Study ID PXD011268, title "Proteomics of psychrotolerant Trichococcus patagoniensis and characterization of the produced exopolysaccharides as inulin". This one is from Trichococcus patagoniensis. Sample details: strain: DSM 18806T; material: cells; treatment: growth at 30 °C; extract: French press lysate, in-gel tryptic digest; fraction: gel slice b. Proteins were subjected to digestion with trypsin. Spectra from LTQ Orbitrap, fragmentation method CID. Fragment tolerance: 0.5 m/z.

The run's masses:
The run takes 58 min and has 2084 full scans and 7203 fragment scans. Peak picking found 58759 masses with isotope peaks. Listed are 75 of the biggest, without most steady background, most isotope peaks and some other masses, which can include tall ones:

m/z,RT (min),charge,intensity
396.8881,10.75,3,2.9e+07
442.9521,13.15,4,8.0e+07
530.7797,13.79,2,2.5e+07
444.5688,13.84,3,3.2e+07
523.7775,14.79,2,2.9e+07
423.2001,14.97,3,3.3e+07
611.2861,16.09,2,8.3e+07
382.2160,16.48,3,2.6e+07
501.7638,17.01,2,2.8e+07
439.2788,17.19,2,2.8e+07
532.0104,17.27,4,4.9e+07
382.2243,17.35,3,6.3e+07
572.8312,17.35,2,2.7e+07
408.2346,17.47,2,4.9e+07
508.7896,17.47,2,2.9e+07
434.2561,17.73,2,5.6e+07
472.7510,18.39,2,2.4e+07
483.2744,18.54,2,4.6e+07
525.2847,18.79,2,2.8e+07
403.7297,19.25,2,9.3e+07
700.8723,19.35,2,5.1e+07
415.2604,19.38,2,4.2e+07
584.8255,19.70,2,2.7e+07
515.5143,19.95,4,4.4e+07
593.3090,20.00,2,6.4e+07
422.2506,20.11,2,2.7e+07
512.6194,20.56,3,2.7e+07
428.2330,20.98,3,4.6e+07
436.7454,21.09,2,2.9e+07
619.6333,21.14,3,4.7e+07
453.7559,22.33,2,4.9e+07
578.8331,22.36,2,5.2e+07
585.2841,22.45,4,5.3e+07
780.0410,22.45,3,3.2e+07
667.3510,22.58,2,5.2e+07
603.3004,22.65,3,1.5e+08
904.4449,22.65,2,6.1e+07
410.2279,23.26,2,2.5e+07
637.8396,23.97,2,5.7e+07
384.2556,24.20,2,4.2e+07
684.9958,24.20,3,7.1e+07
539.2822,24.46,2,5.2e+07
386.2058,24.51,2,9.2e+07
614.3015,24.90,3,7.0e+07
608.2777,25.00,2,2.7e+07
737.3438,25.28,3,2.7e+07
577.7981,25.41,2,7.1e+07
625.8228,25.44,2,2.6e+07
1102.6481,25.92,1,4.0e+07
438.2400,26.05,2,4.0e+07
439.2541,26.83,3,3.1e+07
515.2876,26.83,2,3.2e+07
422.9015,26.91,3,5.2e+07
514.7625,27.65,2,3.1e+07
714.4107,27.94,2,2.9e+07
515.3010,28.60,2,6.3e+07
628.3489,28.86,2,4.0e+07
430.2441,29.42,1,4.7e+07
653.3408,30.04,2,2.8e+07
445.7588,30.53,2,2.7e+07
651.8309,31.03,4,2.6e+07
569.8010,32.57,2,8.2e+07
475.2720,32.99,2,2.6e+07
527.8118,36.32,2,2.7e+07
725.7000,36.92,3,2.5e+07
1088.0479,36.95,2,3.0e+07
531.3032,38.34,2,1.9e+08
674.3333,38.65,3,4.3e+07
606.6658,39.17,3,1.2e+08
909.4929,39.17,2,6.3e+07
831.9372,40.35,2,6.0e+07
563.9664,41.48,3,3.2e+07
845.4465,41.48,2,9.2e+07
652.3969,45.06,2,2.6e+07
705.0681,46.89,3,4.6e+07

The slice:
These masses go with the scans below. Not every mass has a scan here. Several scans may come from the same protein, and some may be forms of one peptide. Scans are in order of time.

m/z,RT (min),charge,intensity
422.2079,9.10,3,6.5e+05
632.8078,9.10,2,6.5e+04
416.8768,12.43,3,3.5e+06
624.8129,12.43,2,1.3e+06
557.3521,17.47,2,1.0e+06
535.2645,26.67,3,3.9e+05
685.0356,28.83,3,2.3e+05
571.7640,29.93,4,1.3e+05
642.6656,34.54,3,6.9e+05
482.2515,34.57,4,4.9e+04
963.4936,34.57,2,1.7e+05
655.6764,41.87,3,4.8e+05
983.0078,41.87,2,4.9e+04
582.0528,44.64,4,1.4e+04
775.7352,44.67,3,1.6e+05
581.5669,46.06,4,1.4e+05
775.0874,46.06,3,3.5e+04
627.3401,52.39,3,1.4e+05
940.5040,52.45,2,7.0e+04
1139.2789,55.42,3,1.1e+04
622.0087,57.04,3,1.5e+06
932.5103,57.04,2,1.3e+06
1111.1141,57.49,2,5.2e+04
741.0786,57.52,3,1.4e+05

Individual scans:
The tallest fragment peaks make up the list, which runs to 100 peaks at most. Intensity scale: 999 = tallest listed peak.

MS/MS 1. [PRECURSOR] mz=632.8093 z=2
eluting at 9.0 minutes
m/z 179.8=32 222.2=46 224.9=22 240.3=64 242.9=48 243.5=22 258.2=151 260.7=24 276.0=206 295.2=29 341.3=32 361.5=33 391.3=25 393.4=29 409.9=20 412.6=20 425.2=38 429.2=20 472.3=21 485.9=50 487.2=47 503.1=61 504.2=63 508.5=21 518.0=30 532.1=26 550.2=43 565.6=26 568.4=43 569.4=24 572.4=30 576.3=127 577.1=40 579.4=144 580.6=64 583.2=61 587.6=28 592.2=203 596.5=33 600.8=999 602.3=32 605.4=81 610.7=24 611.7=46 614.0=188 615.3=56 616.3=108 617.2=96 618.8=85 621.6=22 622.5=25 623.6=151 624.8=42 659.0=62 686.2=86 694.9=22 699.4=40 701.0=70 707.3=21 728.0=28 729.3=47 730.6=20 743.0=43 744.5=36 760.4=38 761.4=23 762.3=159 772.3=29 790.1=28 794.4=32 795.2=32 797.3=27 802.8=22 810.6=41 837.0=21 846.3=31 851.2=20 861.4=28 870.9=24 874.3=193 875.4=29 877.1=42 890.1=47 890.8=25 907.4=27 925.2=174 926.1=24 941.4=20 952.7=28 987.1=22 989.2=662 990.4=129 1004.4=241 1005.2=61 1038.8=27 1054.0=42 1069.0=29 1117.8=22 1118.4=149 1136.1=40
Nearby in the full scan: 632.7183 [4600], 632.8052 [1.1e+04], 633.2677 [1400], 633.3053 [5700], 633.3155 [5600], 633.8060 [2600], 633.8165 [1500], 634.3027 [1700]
Ion assignments:
276.0 → y2 +EK
504.2 → y4 +ID
762.3 → y6 +EE
1004.4 → y8 +NK
576.3 → y9^2 +M(ox)
874.3 → b7
989.2 → b8 +D
1118.4 → b9 +E
487.2 → y4-NH3
616.3 → y5-NH3
623.6 → prec-H2O^2
875.4 → b7 13C
990.4 → b8 13C
1005.2 → y8 13C
Proposed sequence: IM(ox)NKEEIDEK (0.99)

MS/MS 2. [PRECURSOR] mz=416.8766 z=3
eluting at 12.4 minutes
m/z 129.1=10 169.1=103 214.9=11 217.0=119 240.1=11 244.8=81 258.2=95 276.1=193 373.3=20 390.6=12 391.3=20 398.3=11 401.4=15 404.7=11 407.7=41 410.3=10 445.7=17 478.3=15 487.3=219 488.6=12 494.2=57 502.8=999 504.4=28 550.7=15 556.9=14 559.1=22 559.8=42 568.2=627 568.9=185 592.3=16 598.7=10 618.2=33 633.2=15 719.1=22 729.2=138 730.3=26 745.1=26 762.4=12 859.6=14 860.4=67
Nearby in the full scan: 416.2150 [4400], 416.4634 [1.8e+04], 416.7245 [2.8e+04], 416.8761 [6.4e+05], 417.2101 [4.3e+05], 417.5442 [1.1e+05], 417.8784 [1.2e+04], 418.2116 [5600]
Against scan 1, the neutral mass is about 16.00 Da lighter. Shared peaks include scan 1's y2, y4 and y6. Shifted by that mass, divided by the ion's charge: scan 1's y9^2 to 568.2.
Ion assignments:
276.1 → y2 +EK
391.3 → y3 +D
504.4 → y4 +I
762.4 → y6 +EE
502.8 → y8^2 +NK
568.2 → y9^2 +M
258.2 → y2-H2O
217.0 → a2
487.3 → b4 or b8^2
Proposed sequence: IMNKEEIDEK (0.99)

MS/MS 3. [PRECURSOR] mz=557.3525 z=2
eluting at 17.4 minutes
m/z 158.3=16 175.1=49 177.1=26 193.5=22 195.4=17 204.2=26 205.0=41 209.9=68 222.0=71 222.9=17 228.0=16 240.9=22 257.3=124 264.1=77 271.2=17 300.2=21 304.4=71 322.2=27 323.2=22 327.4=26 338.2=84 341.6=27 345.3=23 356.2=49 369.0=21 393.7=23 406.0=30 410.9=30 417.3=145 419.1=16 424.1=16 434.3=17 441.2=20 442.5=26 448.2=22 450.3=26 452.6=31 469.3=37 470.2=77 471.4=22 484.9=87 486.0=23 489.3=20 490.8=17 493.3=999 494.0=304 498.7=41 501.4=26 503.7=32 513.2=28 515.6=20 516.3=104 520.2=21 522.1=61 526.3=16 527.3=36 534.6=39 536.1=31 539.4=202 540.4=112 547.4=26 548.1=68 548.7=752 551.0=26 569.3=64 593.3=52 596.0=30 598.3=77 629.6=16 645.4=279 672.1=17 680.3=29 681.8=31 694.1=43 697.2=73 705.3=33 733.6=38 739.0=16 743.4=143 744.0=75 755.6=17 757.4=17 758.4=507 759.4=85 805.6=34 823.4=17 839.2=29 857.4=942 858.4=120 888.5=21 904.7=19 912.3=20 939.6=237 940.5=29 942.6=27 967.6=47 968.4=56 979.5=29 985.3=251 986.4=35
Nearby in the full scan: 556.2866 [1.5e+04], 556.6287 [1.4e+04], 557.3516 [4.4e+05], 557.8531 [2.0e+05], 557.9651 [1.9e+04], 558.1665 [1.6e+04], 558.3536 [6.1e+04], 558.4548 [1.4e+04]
Ion assignments:
175.1 → y1 +R
417.3 → y3 +IE
516.3 → y4 +V
645.4 → y5 +E
758.4 → y6 +L
857.4 → y7 +V
985.3 → y8 +K
493.3 → y8^2
257.3 → b2 +KK
356.2 → b3 +V
469.3 → b4 +L
598.3 → b5 +E
939.6 → b8 +VIE
967.6 → y8-H2O
338.2 → b3-H2O
548.7 → prec-H2O^2
759.4 → y6 13C
858.4 → y7 13C
940.5 → b8 13C
986.4 → y8 13C
Proposed sequence: KKVLEVIER (0.99)

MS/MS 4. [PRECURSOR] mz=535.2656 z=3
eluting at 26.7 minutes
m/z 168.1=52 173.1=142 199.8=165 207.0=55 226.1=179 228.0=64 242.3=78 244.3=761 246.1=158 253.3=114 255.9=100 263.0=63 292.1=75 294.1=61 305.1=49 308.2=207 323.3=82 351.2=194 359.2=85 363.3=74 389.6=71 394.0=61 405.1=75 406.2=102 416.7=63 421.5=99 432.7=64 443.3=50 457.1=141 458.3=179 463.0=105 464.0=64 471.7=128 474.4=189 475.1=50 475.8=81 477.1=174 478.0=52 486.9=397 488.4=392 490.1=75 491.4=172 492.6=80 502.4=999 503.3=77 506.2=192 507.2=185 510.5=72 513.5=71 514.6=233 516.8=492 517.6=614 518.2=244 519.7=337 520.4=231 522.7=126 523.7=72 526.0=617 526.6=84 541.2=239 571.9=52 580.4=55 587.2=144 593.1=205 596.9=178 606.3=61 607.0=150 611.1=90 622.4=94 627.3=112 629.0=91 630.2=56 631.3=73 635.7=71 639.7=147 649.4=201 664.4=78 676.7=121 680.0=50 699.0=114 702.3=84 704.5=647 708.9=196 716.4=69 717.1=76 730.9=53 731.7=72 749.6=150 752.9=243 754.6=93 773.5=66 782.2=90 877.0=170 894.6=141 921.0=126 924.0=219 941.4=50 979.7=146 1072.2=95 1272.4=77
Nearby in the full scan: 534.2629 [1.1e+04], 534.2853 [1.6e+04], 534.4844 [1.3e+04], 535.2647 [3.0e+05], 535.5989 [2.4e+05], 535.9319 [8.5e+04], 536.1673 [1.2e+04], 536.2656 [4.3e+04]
Ion assignments: no assignments
Proposed sequence: unidentified

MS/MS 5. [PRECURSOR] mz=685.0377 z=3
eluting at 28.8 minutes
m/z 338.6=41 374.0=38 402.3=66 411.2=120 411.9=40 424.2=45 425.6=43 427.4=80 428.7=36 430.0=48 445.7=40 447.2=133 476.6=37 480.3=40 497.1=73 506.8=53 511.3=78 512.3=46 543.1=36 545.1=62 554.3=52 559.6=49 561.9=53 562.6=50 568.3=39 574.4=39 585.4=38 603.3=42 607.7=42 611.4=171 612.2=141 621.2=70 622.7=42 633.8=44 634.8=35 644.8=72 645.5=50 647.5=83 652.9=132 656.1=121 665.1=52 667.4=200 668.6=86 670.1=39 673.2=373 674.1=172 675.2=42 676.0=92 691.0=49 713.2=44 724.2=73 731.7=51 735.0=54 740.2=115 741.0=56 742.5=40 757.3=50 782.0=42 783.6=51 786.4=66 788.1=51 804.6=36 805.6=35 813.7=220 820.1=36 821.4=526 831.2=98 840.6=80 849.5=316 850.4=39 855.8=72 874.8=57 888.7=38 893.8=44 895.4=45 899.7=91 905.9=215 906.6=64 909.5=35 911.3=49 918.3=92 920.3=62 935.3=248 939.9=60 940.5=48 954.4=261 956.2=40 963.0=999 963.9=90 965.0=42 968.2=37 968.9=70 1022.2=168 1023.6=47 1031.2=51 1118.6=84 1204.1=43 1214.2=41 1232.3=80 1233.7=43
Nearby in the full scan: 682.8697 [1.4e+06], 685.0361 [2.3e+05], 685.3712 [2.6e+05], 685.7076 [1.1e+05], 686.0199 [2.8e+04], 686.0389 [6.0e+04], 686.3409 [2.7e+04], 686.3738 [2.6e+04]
Ion assignments:
497.1 → y4
724.2 → y6 +IN
821.4 → y7 +P
411.2 → y7^2
935.3 → y8 +N
1022.2 → y9 +S
647.5 → y12^2 +ASL
740.2 → y14^2 +VS
813.7 → y15^2 +F
849.5 → y16^2 +A
905.9 → y17^2 +I
963.0 → y18^2 +N
673.2 → b6
831.2 → b8 +SA
918.3 → b9 +S
1118.6 → b11 +LS
611.4 → y5 or y11^2
656.1 → b6-NH3 or b13-H2O^2
674.1 → b6 13C
Proposed sequence: KNIAFVSASLSNPINGQHR (0.99)

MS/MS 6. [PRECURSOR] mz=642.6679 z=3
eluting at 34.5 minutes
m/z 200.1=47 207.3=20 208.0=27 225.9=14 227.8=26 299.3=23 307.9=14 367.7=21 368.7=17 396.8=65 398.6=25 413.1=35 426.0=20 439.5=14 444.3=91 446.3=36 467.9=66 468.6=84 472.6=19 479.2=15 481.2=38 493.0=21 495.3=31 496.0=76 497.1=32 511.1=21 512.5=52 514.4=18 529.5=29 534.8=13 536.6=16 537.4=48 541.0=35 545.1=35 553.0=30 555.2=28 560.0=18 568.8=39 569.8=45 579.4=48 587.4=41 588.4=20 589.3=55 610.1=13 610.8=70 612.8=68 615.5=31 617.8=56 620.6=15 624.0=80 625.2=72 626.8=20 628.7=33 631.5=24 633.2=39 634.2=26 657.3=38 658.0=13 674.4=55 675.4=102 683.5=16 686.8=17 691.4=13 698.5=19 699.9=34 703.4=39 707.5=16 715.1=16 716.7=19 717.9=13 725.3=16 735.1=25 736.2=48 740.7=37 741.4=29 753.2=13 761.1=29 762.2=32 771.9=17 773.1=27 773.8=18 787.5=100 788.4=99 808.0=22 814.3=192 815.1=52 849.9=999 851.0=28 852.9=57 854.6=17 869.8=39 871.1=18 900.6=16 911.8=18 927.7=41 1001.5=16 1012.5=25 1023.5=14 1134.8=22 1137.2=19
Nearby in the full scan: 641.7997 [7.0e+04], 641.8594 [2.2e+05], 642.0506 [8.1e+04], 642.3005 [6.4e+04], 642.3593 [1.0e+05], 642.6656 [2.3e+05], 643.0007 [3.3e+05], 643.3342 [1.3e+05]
Ion assignments:
468.6 → y8^2
512.5 → y9^2 +S
568.8 → y10^2 +L
814.3 → y15^2
849.9 → y16^2 +A
299.3 → b3 +NIA
446.3 → b4 +F
703.4 → b7 +VSA
200.1 → a2
675.4 → a7
Proposed sequence: NIAFVSASLSNPIN(deam)GQHR (0.90) / NIAFVSASLSNPINGQ(deam)HR (0.05)
The peaks do not settle the modification site.

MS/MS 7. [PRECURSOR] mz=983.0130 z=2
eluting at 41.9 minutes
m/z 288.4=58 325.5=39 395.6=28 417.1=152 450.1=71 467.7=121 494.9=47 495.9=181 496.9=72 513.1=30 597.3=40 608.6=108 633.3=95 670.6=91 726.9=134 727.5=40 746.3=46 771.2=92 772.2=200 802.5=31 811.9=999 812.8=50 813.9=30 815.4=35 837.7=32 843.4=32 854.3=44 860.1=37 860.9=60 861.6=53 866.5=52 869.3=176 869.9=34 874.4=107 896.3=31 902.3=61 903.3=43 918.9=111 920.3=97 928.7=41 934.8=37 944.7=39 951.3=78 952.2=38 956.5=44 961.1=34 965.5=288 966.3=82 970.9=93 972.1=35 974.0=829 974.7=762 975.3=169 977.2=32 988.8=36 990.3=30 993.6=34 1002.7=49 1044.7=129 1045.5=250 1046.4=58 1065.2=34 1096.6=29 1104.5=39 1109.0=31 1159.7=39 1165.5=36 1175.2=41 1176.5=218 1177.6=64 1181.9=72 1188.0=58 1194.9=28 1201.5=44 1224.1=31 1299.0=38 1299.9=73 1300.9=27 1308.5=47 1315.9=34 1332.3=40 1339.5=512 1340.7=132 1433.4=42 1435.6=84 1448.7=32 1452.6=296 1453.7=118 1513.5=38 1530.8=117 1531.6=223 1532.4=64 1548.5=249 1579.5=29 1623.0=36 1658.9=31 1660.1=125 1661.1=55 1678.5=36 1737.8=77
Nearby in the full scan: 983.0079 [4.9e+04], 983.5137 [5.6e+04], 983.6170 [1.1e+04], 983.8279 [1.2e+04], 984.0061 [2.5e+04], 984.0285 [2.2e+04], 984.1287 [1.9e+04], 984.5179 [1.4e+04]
Ion assignments:
417.1 → y3 +ELR
633.3 → y5 +TD
746.3 → y6 +I
874.4 → y7 +K
1045.5 → y9 +GN
1176.5 → y10 +M
1339.5 → y11 +Y
670.6 → y11^2
1452.6 → y12 +I
726.9 → y12^2
811.9 → y14^2 +GI
1737.8 → y15 +D
869.3 → y15^2
918.9 → y16^2 +V
513.1 → b5
920.3 → b8 +IYM
1435.6 → y12-NH3
771.2 → b7-H2O
772.2 → b7-NH3
902.3 → b8-H2O
1201.5 → b11-H2O
1531.6 → b14-NH3
974.0 → prec-H2O^2
1046.4 → y9 13C
1177.6 → y10 13C
1340.7 → y11 13C
1453.7 → y12 13C
Proposed sequence: QVDGIIYMGNKITDELR (0.99)

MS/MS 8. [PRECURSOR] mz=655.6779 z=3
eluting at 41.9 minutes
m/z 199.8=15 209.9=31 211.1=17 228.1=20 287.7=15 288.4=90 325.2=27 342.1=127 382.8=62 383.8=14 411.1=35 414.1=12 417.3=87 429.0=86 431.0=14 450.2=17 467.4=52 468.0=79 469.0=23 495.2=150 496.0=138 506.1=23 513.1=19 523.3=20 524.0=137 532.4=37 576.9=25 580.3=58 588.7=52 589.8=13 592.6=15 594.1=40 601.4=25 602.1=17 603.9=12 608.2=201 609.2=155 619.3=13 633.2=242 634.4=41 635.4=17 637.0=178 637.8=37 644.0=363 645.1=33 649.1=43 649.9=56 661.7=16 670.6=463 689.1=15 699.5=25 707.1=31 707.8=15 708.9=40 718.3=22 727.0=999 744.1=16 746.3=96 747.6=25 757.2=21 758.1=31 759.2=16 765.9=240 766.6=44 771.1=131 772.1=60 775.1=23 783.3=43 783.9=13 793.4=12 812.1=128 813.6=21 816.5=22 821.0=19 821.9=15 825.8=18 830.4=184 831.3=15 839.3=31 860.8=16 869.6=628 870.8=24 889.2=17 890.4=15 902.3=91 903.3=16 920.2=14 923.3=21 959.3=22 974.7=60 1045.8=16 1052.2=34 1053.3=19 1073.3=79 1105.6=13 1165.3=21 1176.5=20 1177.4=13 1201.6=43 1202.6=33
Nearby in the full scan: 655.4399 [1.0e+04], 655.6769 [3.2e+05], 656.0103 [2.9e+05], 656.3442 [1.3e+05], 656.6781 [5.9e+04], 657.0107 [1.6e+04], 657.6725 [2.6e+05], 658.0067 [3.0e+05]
Same neutral mass as scan 7, in a different charge state and at about the same time. The peaks in common include scan 7's y3, y5, y6, y10, y11^2, y12^2, y14^2 and y15^2.
Ion assignments:
288.4 → y2 +LR
417.3 → y3 +E
532.4 → y4 +D
633.2 → y5 +T
746.3 → y6 +I
1176.5 → y10
670.6 → y11^2 +Y
727.0 → y12^2 +I
812.1 → y14^2 +GI
869.6 → y15^2 +D
228.1 → b2 +QV
325.2 → b3-H2O
608.2 → b6-H2O
902.3 → b8-H2O
1201.6 → b11-H2O
765.9 → b14-H2O^2
830.4 → b15-H2O^2
495.2 → b5-H2O or y8^2
634.4 → y5 13C
903.3 → b8-H2O 13C
1177.4 → y10 13C
Proposed sequence: QVDGIIYMGNKITDELR (0.99)

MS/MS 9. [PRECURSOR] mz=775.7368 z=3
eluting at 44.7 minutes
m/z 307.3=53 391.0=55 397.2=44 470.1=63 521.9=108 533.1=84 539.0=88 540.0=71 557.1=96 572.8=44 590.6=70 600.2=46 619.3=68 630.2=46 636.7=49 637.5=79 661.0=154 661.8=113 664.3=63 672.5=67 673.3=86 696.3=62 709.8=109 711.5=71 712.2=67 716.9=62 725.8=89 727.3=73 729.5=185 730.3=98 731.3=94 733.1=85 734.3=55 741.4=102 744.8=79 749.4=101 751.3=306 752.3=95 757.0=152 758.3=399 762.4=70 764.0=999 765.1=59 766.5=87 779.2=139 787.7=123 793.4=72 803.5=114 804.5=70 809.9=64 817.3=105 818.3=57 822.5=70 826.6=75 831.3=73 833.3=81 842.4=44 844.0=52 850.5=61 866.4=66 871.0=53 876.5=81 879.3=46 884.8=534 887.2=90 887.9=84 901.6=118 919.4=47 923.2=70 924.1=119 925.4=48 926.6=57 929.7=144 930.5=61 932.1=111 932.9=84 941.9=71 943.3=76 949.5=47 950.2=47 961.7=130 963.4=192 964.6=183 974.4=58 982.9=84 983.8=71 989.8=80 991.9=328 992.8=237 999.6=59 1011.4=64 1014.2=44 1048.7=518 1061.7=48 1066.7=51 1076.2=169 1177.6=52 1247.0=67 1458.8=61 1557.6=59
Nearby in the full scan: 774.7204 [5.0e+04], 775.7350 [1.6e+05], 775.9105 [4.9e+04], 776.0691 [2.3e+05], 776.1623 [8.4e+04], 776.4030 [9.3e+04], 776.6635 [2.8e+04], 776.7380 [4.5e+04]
Ion assignments:
533.1 → y5
664.3 → y6 +M
751.3 → y7 +S
850.5 → y8 +V
661.0 → y12^2
696.3 → y13^2 +A
803.5 → y15^2 +DV
884.8 → y16^2 +Y
991.9 → y18^2 +TI
1048.7 → y19^2 +I
1076.2 → b20^2
817.3 → b7-H2O
729.5 → b13-H2O^2
887.9 → b16-H2O^2
982.9 → b18^2 or y18-H2O^2
752.3 → y7 13C
818.3 → b7-H2O 13C
Proposed sequence: QTITIYDVAREANVSMATVSR (0.99)

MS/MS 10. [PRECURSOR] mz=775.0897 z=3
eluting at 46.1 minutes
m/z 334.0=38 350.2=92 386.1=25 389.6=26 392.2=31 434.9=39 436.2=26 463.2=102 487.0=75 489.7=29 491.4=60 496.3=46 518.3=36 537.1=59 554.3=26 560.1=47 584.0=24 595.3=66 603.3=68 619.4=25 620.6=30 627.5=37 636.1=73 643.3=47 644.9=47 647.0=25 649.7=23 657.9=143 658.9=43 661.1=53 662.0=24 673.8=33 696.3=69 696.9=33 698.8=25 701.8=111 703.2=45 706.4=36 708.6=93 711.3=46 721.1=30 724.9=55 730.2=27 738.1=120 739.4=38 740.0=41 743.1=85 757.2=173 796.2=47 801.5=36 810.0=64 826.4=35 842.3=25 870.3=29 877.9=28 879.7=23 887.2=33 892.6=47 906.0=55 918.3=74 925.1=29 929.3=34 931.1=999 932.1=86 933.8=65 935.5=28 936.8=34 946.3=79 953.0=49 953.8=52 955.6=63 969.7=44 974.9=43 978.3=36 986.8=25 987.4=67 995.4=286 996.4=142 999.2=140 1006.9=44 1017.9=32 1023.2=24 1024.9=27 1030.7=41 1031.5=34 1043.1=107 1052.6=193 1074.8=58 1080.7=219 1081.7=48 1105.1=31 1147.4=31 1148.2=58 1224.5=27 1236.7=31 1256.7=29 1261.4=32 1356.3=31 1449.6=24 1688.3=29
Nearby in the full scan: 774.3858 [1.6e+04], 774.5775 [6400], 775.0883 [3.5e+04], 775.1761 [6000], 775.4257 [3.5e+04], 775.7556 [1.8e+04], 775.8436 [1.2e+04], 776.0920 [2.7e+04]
Ion assignments:
496.3 → y4
706.4 → y6 +PL
1236.7 → y10
931.1 → y16^2
995.4 → y17^2 +E
1052.6 → y18^2 +I
701.8 → y18^3
1080.7 → y19^2 +G
463.2 → b4
1224.5 → b11
1043.1 → y18-H2O^2
Proposed sequence: YGIEPLITLSHYETPLHLAR (0.99)

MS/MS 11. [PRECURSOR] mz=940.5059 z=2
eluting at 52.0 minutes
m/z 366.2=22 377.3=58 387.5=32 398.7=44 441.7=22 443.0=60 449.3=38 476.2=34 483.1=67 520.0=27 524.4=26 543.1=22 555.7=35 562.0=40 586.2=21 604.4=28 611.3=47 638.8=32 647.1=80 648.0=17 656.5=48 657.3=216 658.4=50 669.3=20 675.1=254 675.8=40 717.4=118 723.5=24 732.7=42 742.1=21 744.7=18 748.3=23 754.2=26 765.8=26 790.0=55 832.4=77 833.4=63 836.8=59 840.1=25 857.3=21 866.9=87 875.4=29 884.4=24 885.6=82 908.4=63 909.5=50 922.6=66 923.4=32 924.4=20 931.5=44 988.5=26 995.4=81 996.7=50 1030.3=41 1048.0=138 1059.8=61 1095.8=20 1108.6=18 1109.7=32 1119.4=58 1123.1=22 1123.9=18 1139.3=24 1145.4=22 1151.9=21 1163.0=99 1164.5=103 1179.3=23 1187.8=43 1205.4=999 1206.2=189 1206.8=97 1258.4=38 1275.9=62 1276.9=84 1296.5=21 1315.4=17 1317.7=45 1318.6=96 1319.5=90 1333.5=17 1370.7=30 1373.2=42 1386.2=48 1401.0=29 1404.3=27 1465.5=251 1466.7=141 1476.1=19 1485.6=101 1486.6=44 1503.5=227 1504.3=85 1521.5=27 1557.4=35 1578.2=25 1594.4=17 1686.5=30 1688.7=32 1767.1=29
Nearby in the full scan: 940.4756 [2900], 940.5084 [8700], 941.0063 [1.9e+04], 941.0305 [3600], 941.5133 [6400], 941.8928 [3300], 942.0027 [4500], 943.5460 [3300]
Ion assignments:
476.2 → y4
604.4 → y6 +GA
717.4 → y7 +I
832.4 → y8 +D
995.4 → y9 +Y
1205.4 → y11 +PL
1318.6 → y12 +L
1465.5 → y13 +M(ox)
675.1 → b6
885.6 → b8 +PL
1276.9 → b11 +YDI
1333.5 → b12 +G
1503.5 → b14 +AV
586.2 → y6-H2O
657.3 → b6-H2O
754.2 → b7-H2O
1485.6 → b14-H2O
658.4 → b6-H2O 13C
1319.5 → y12 13C
1466.7 → y13 13C
1486.6 → b14-H2O 13C
1504.3 → b14 13C
Proposed sequence: LTSIM(ox)LPLYDIGAVAMR (0.99)

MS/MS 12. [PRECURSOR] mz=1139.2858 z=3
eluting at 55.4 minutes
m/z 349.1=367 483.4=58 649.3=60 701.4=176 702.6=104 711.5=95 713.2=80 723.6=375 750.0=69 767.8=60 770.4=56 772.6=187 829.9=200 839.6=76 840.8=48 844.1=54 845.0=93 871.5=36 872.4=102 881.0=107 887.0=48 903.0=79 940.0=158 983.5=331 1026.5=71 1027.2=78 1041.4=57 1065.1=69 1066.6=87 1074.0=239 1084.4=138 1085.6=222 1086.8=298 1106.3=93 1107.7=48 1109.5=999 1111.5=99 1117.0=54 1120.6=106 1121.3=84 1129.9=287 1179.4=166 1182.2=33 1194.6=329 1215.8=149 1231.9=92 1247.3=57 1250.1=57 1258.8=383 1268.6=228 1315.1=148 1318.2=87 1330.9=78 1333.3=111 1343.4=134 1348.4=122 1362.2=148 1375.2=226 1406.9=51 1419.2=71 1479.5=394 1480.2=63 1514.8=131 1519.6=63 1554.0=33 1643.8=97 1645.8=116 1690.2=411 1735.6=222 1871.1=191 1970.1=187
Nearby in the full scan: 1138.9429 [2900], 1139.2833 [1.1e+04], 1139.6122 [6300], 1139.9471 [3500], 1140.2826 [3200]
Ion assignments: no assignments
Proposed sequence: unknown

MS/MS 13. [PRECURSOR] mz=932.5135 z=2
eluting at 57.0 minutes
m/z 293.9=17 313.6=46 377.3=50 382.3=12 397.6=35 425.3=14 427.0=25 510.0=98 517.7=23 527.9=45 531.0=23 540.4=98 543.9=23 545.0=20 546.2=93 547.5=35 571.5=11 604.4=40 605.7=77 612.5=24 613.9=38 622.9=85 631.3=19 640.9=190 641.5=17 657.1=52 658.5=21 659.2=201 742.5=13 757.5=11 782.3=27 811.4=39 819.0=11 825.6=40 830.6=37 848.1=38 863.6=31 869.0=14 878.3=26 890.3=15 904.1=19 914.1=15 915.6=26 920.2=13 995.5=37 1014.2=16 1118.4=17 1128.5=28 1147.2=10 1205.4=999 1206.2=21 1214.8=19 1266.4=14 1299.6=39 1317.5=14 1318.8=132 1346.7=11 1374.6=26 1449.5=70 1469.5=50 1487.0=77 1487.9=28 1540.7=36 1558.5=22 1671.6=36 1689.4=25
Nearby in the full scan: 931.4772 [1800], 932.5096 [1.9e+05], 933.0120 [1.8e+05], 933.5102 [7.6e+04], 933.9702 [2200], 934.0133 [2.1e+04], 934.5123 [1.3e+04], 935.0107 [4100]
Against scan 11, this peptide measures about 15.98 Da lighter. Shared peaks include that scan's y6, y9, y11 and y12. Moved by the same mass: scan 11's b6 to 659.2, y13 to 1449.5.
Ion assignments:
377.3 → y3 +AMR
604.4 → y6 +GAV
995.5 → y9 +YDI
1205.4 → y11 +PL
1318.8 → y12 +L
1449.5 → y13 +M
825.6 → y15^2 +SI
546.2 → b5
659.2 → b6 +L
1299.6 → b12-H2O
1540.7 → b15-H2O
1206.2 → y11 13C
Proposed sequence: LTSIMLPLYDIGAVAMR (0.99)

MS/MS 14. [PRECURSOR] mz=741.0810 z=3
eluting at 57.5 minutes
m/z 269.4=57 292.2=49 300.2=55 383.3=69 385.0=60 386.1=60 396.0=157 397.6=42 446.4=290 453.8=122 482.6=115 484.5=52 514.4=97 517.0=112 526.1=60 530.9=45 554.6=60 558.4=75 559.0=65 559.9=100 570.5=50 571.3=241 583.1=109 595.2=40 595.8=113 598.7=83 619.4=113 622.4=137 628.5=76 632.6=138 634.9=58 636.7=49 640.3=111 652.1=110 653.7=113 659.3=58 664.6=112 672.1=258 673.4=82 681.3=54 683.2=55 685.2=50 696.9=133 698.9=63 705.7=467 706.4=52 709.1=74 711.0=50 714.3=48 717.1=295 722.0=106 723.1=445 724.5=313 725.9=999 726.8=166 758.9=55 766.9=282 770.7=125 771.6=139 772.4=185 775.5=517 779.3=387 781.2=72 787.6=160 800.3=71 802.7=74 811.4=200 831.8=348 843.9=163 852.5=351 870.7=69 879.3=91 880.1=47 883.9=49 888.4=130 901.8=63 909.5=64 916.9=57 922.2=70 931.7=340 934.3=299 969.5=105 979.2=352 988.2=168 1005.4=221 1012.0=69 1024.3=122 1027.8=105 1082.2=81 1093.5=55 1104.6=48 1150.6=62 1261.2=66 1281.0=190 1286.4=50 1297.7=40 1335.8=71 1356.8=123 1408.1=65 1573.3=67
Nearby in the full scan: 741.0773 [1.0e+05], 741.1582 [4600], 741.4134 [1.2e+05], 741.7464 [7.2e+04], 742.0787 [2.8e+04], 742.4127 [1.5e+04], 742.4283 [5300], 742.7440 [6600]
Ion assignments:
446.4 → y4
517.0 → y5 +A
664.6 → y6 +F
811.4 → y7 +F
570.5 → y10^2 +TNL
725.9 → y13^2 +PDV
775.5 → y14^2 +V
831.8 → y15^2 +I
1297.7 → b13
705.7 → b14^2 +L
779.3 → b15^2 +F
888.4 → b17^2 +FA
931.7 → b18^2 +S
1024.3 → b20^2 +LA
717.1 → y13-H2O^2
640.3 → b13-H2O^2
696.9 → b14-H2O^2
770.7 → b15-H2O^2
843.9 → b16-H2O^2
Proposed sequence: TTTVGVIVPDVTNLFFASLAR (0.99)

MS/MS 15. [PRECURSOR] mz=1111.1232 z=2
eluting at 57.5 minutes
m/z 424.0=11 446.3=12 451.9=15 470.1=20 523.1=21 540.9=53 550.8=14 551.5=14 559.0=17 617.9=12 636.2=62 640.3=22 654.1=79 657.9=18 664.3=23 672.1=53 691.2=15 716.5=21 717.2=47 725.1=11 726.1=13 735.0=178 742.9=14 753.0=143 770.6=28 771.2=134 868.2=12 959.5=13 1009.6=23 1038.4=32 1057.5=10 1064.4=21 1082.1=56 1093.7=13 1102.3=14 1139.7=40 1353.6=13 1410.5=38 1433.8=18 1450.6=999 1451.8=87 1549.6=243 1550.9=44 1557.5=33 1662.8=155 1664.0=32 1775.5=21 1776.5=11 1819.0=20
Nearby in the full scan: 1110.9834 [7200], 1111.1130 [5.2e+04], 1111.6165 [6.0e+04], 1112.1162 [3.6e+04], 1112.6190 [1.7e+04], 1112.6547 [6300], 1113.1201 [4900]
Ion assignments:
664.3 → y6
1038.4 → y9 +NLF
1139.7 → y10 +T
1450.6 → y13 +PDV
1549.6 → y14 +V
1662.8 → y15 +I
672.1 → b7
771.2 → b8 +V
1410.5 → b14
1557.5 → b15 +F
1775.5 → b17 +FA
654.1 → b7-H2O
753.0 → b8-H2O
1064.4 → b11-H2O
1451.8 → y13 13C
1664.0 → y15 13C
1776.5 → b17 13C
Proposed sequence: TTTVGVIVPDVTNLFFASLAR (0.99)

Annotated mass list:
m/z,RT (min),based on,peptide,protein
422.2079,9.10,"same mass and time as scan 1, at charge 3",IM(ox)NKEEIDEK,Catabolite control protein A (A0A2T5IKK2)
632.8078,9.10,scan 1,IM(ox)NKEEIDEK,Catabolite control protein A (A0A2T5IKK2)
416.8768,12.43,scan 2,IMNKEEIDEK,Catabolite control protein A (A0A2T5IKK2)
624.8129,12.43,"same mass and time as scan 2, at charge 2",IMNKEEIDEK,Catabolite control protein A (A0A2T5IKK2)
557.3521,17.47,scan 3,KKVLEVIER,Catabolite control protein A (A0A2T5IKK2)
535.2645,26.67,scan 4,unassigned,-
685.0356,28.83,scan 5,KNIAFVSASLSNPINGQHR,Catabolite control protein A (A0A2T5IKK2)
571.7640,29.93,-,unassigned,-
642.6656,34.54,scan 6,NIAFVSASLSNPIN(deam)GQHR (site uncertain),Catabolite control protein A (A0A2T5IKK2)
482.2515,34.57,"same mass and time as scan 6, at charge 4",NIAFVSASLSNPIN(deam)GQHR (site uncertain),Catabolite control protein A (A0A2T5IKK2)
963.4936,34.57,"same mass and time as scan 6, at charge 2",NIAFVSASLSNPIN(deam)GQHR (site uncertain),Catabolite control protein A (A0A2T5IKK2)
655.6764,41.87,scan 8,QVDGIIYMGNKITDELR,Catabolite control protein A (A0A2T5IKK2)
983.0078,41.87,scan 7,QVDGIIYMGNKITDELR,Catabolite control protein A (A0A2T5IKK2)
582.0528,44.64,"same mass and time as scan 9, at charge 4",QTITIYDVAREANVSMATVSR,Catabolite control protein A (A0A2T5IKK2)
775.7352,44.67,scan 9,QTITIYDVAREANVSMATVSR,Catabolite control protein A (A0A2T5IKK2)
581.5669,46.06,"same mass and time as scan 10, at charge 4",YGIEPLITLSHYETPLHLAR,6-phospho-beta-glucosidase (A0A2T5ICM5)
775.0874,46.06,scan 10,YGIEPLITLSHYETPLHLAR,6-phospho-beta-glucosidase (A0A2T5ICM5)
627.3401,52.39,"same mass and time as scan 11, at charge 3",LTSIM(ox)LPLYDIGAVAMR,Catabolite control protein A (A0A2T5IKK2)
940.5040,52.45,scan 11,LTSIM(ox)LPLYDIGAVAMR,Catabolite control protein A (A0A2T5IKK2)
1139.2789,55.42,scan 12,unassigned,-
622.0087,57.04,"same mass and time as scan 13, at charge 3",LTSIMLPLYDIGAVAMR,Catabolite control protein A (A0A2T5IKK2)
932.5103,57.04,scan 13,LTSIMLPLYDIGAVAMR,Catabolite control protein A (A0A2T5IKK2)
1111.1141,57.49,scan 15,TTTVGVIVPDVTNLFFASLAR,Catabolite control protein A (A0A2T5IKK2)
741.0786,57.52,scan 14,TTTVGVIVPDVTNLFFASLAR,Catabolite control protein A (A0A2T5IKK2)

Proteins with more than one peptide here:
- Scans 1, 2, 3, 5, 6, 7, 8, 9, 11, 13, 14 and 15: 8 peptides of Catabolite control protein A (C8U37_109115, A0A2T5IKK2). These scans cover residues 4-24, 38-46, 63-83, 119-135, 181-199, 288-304 and 309-318 of its 336 residues.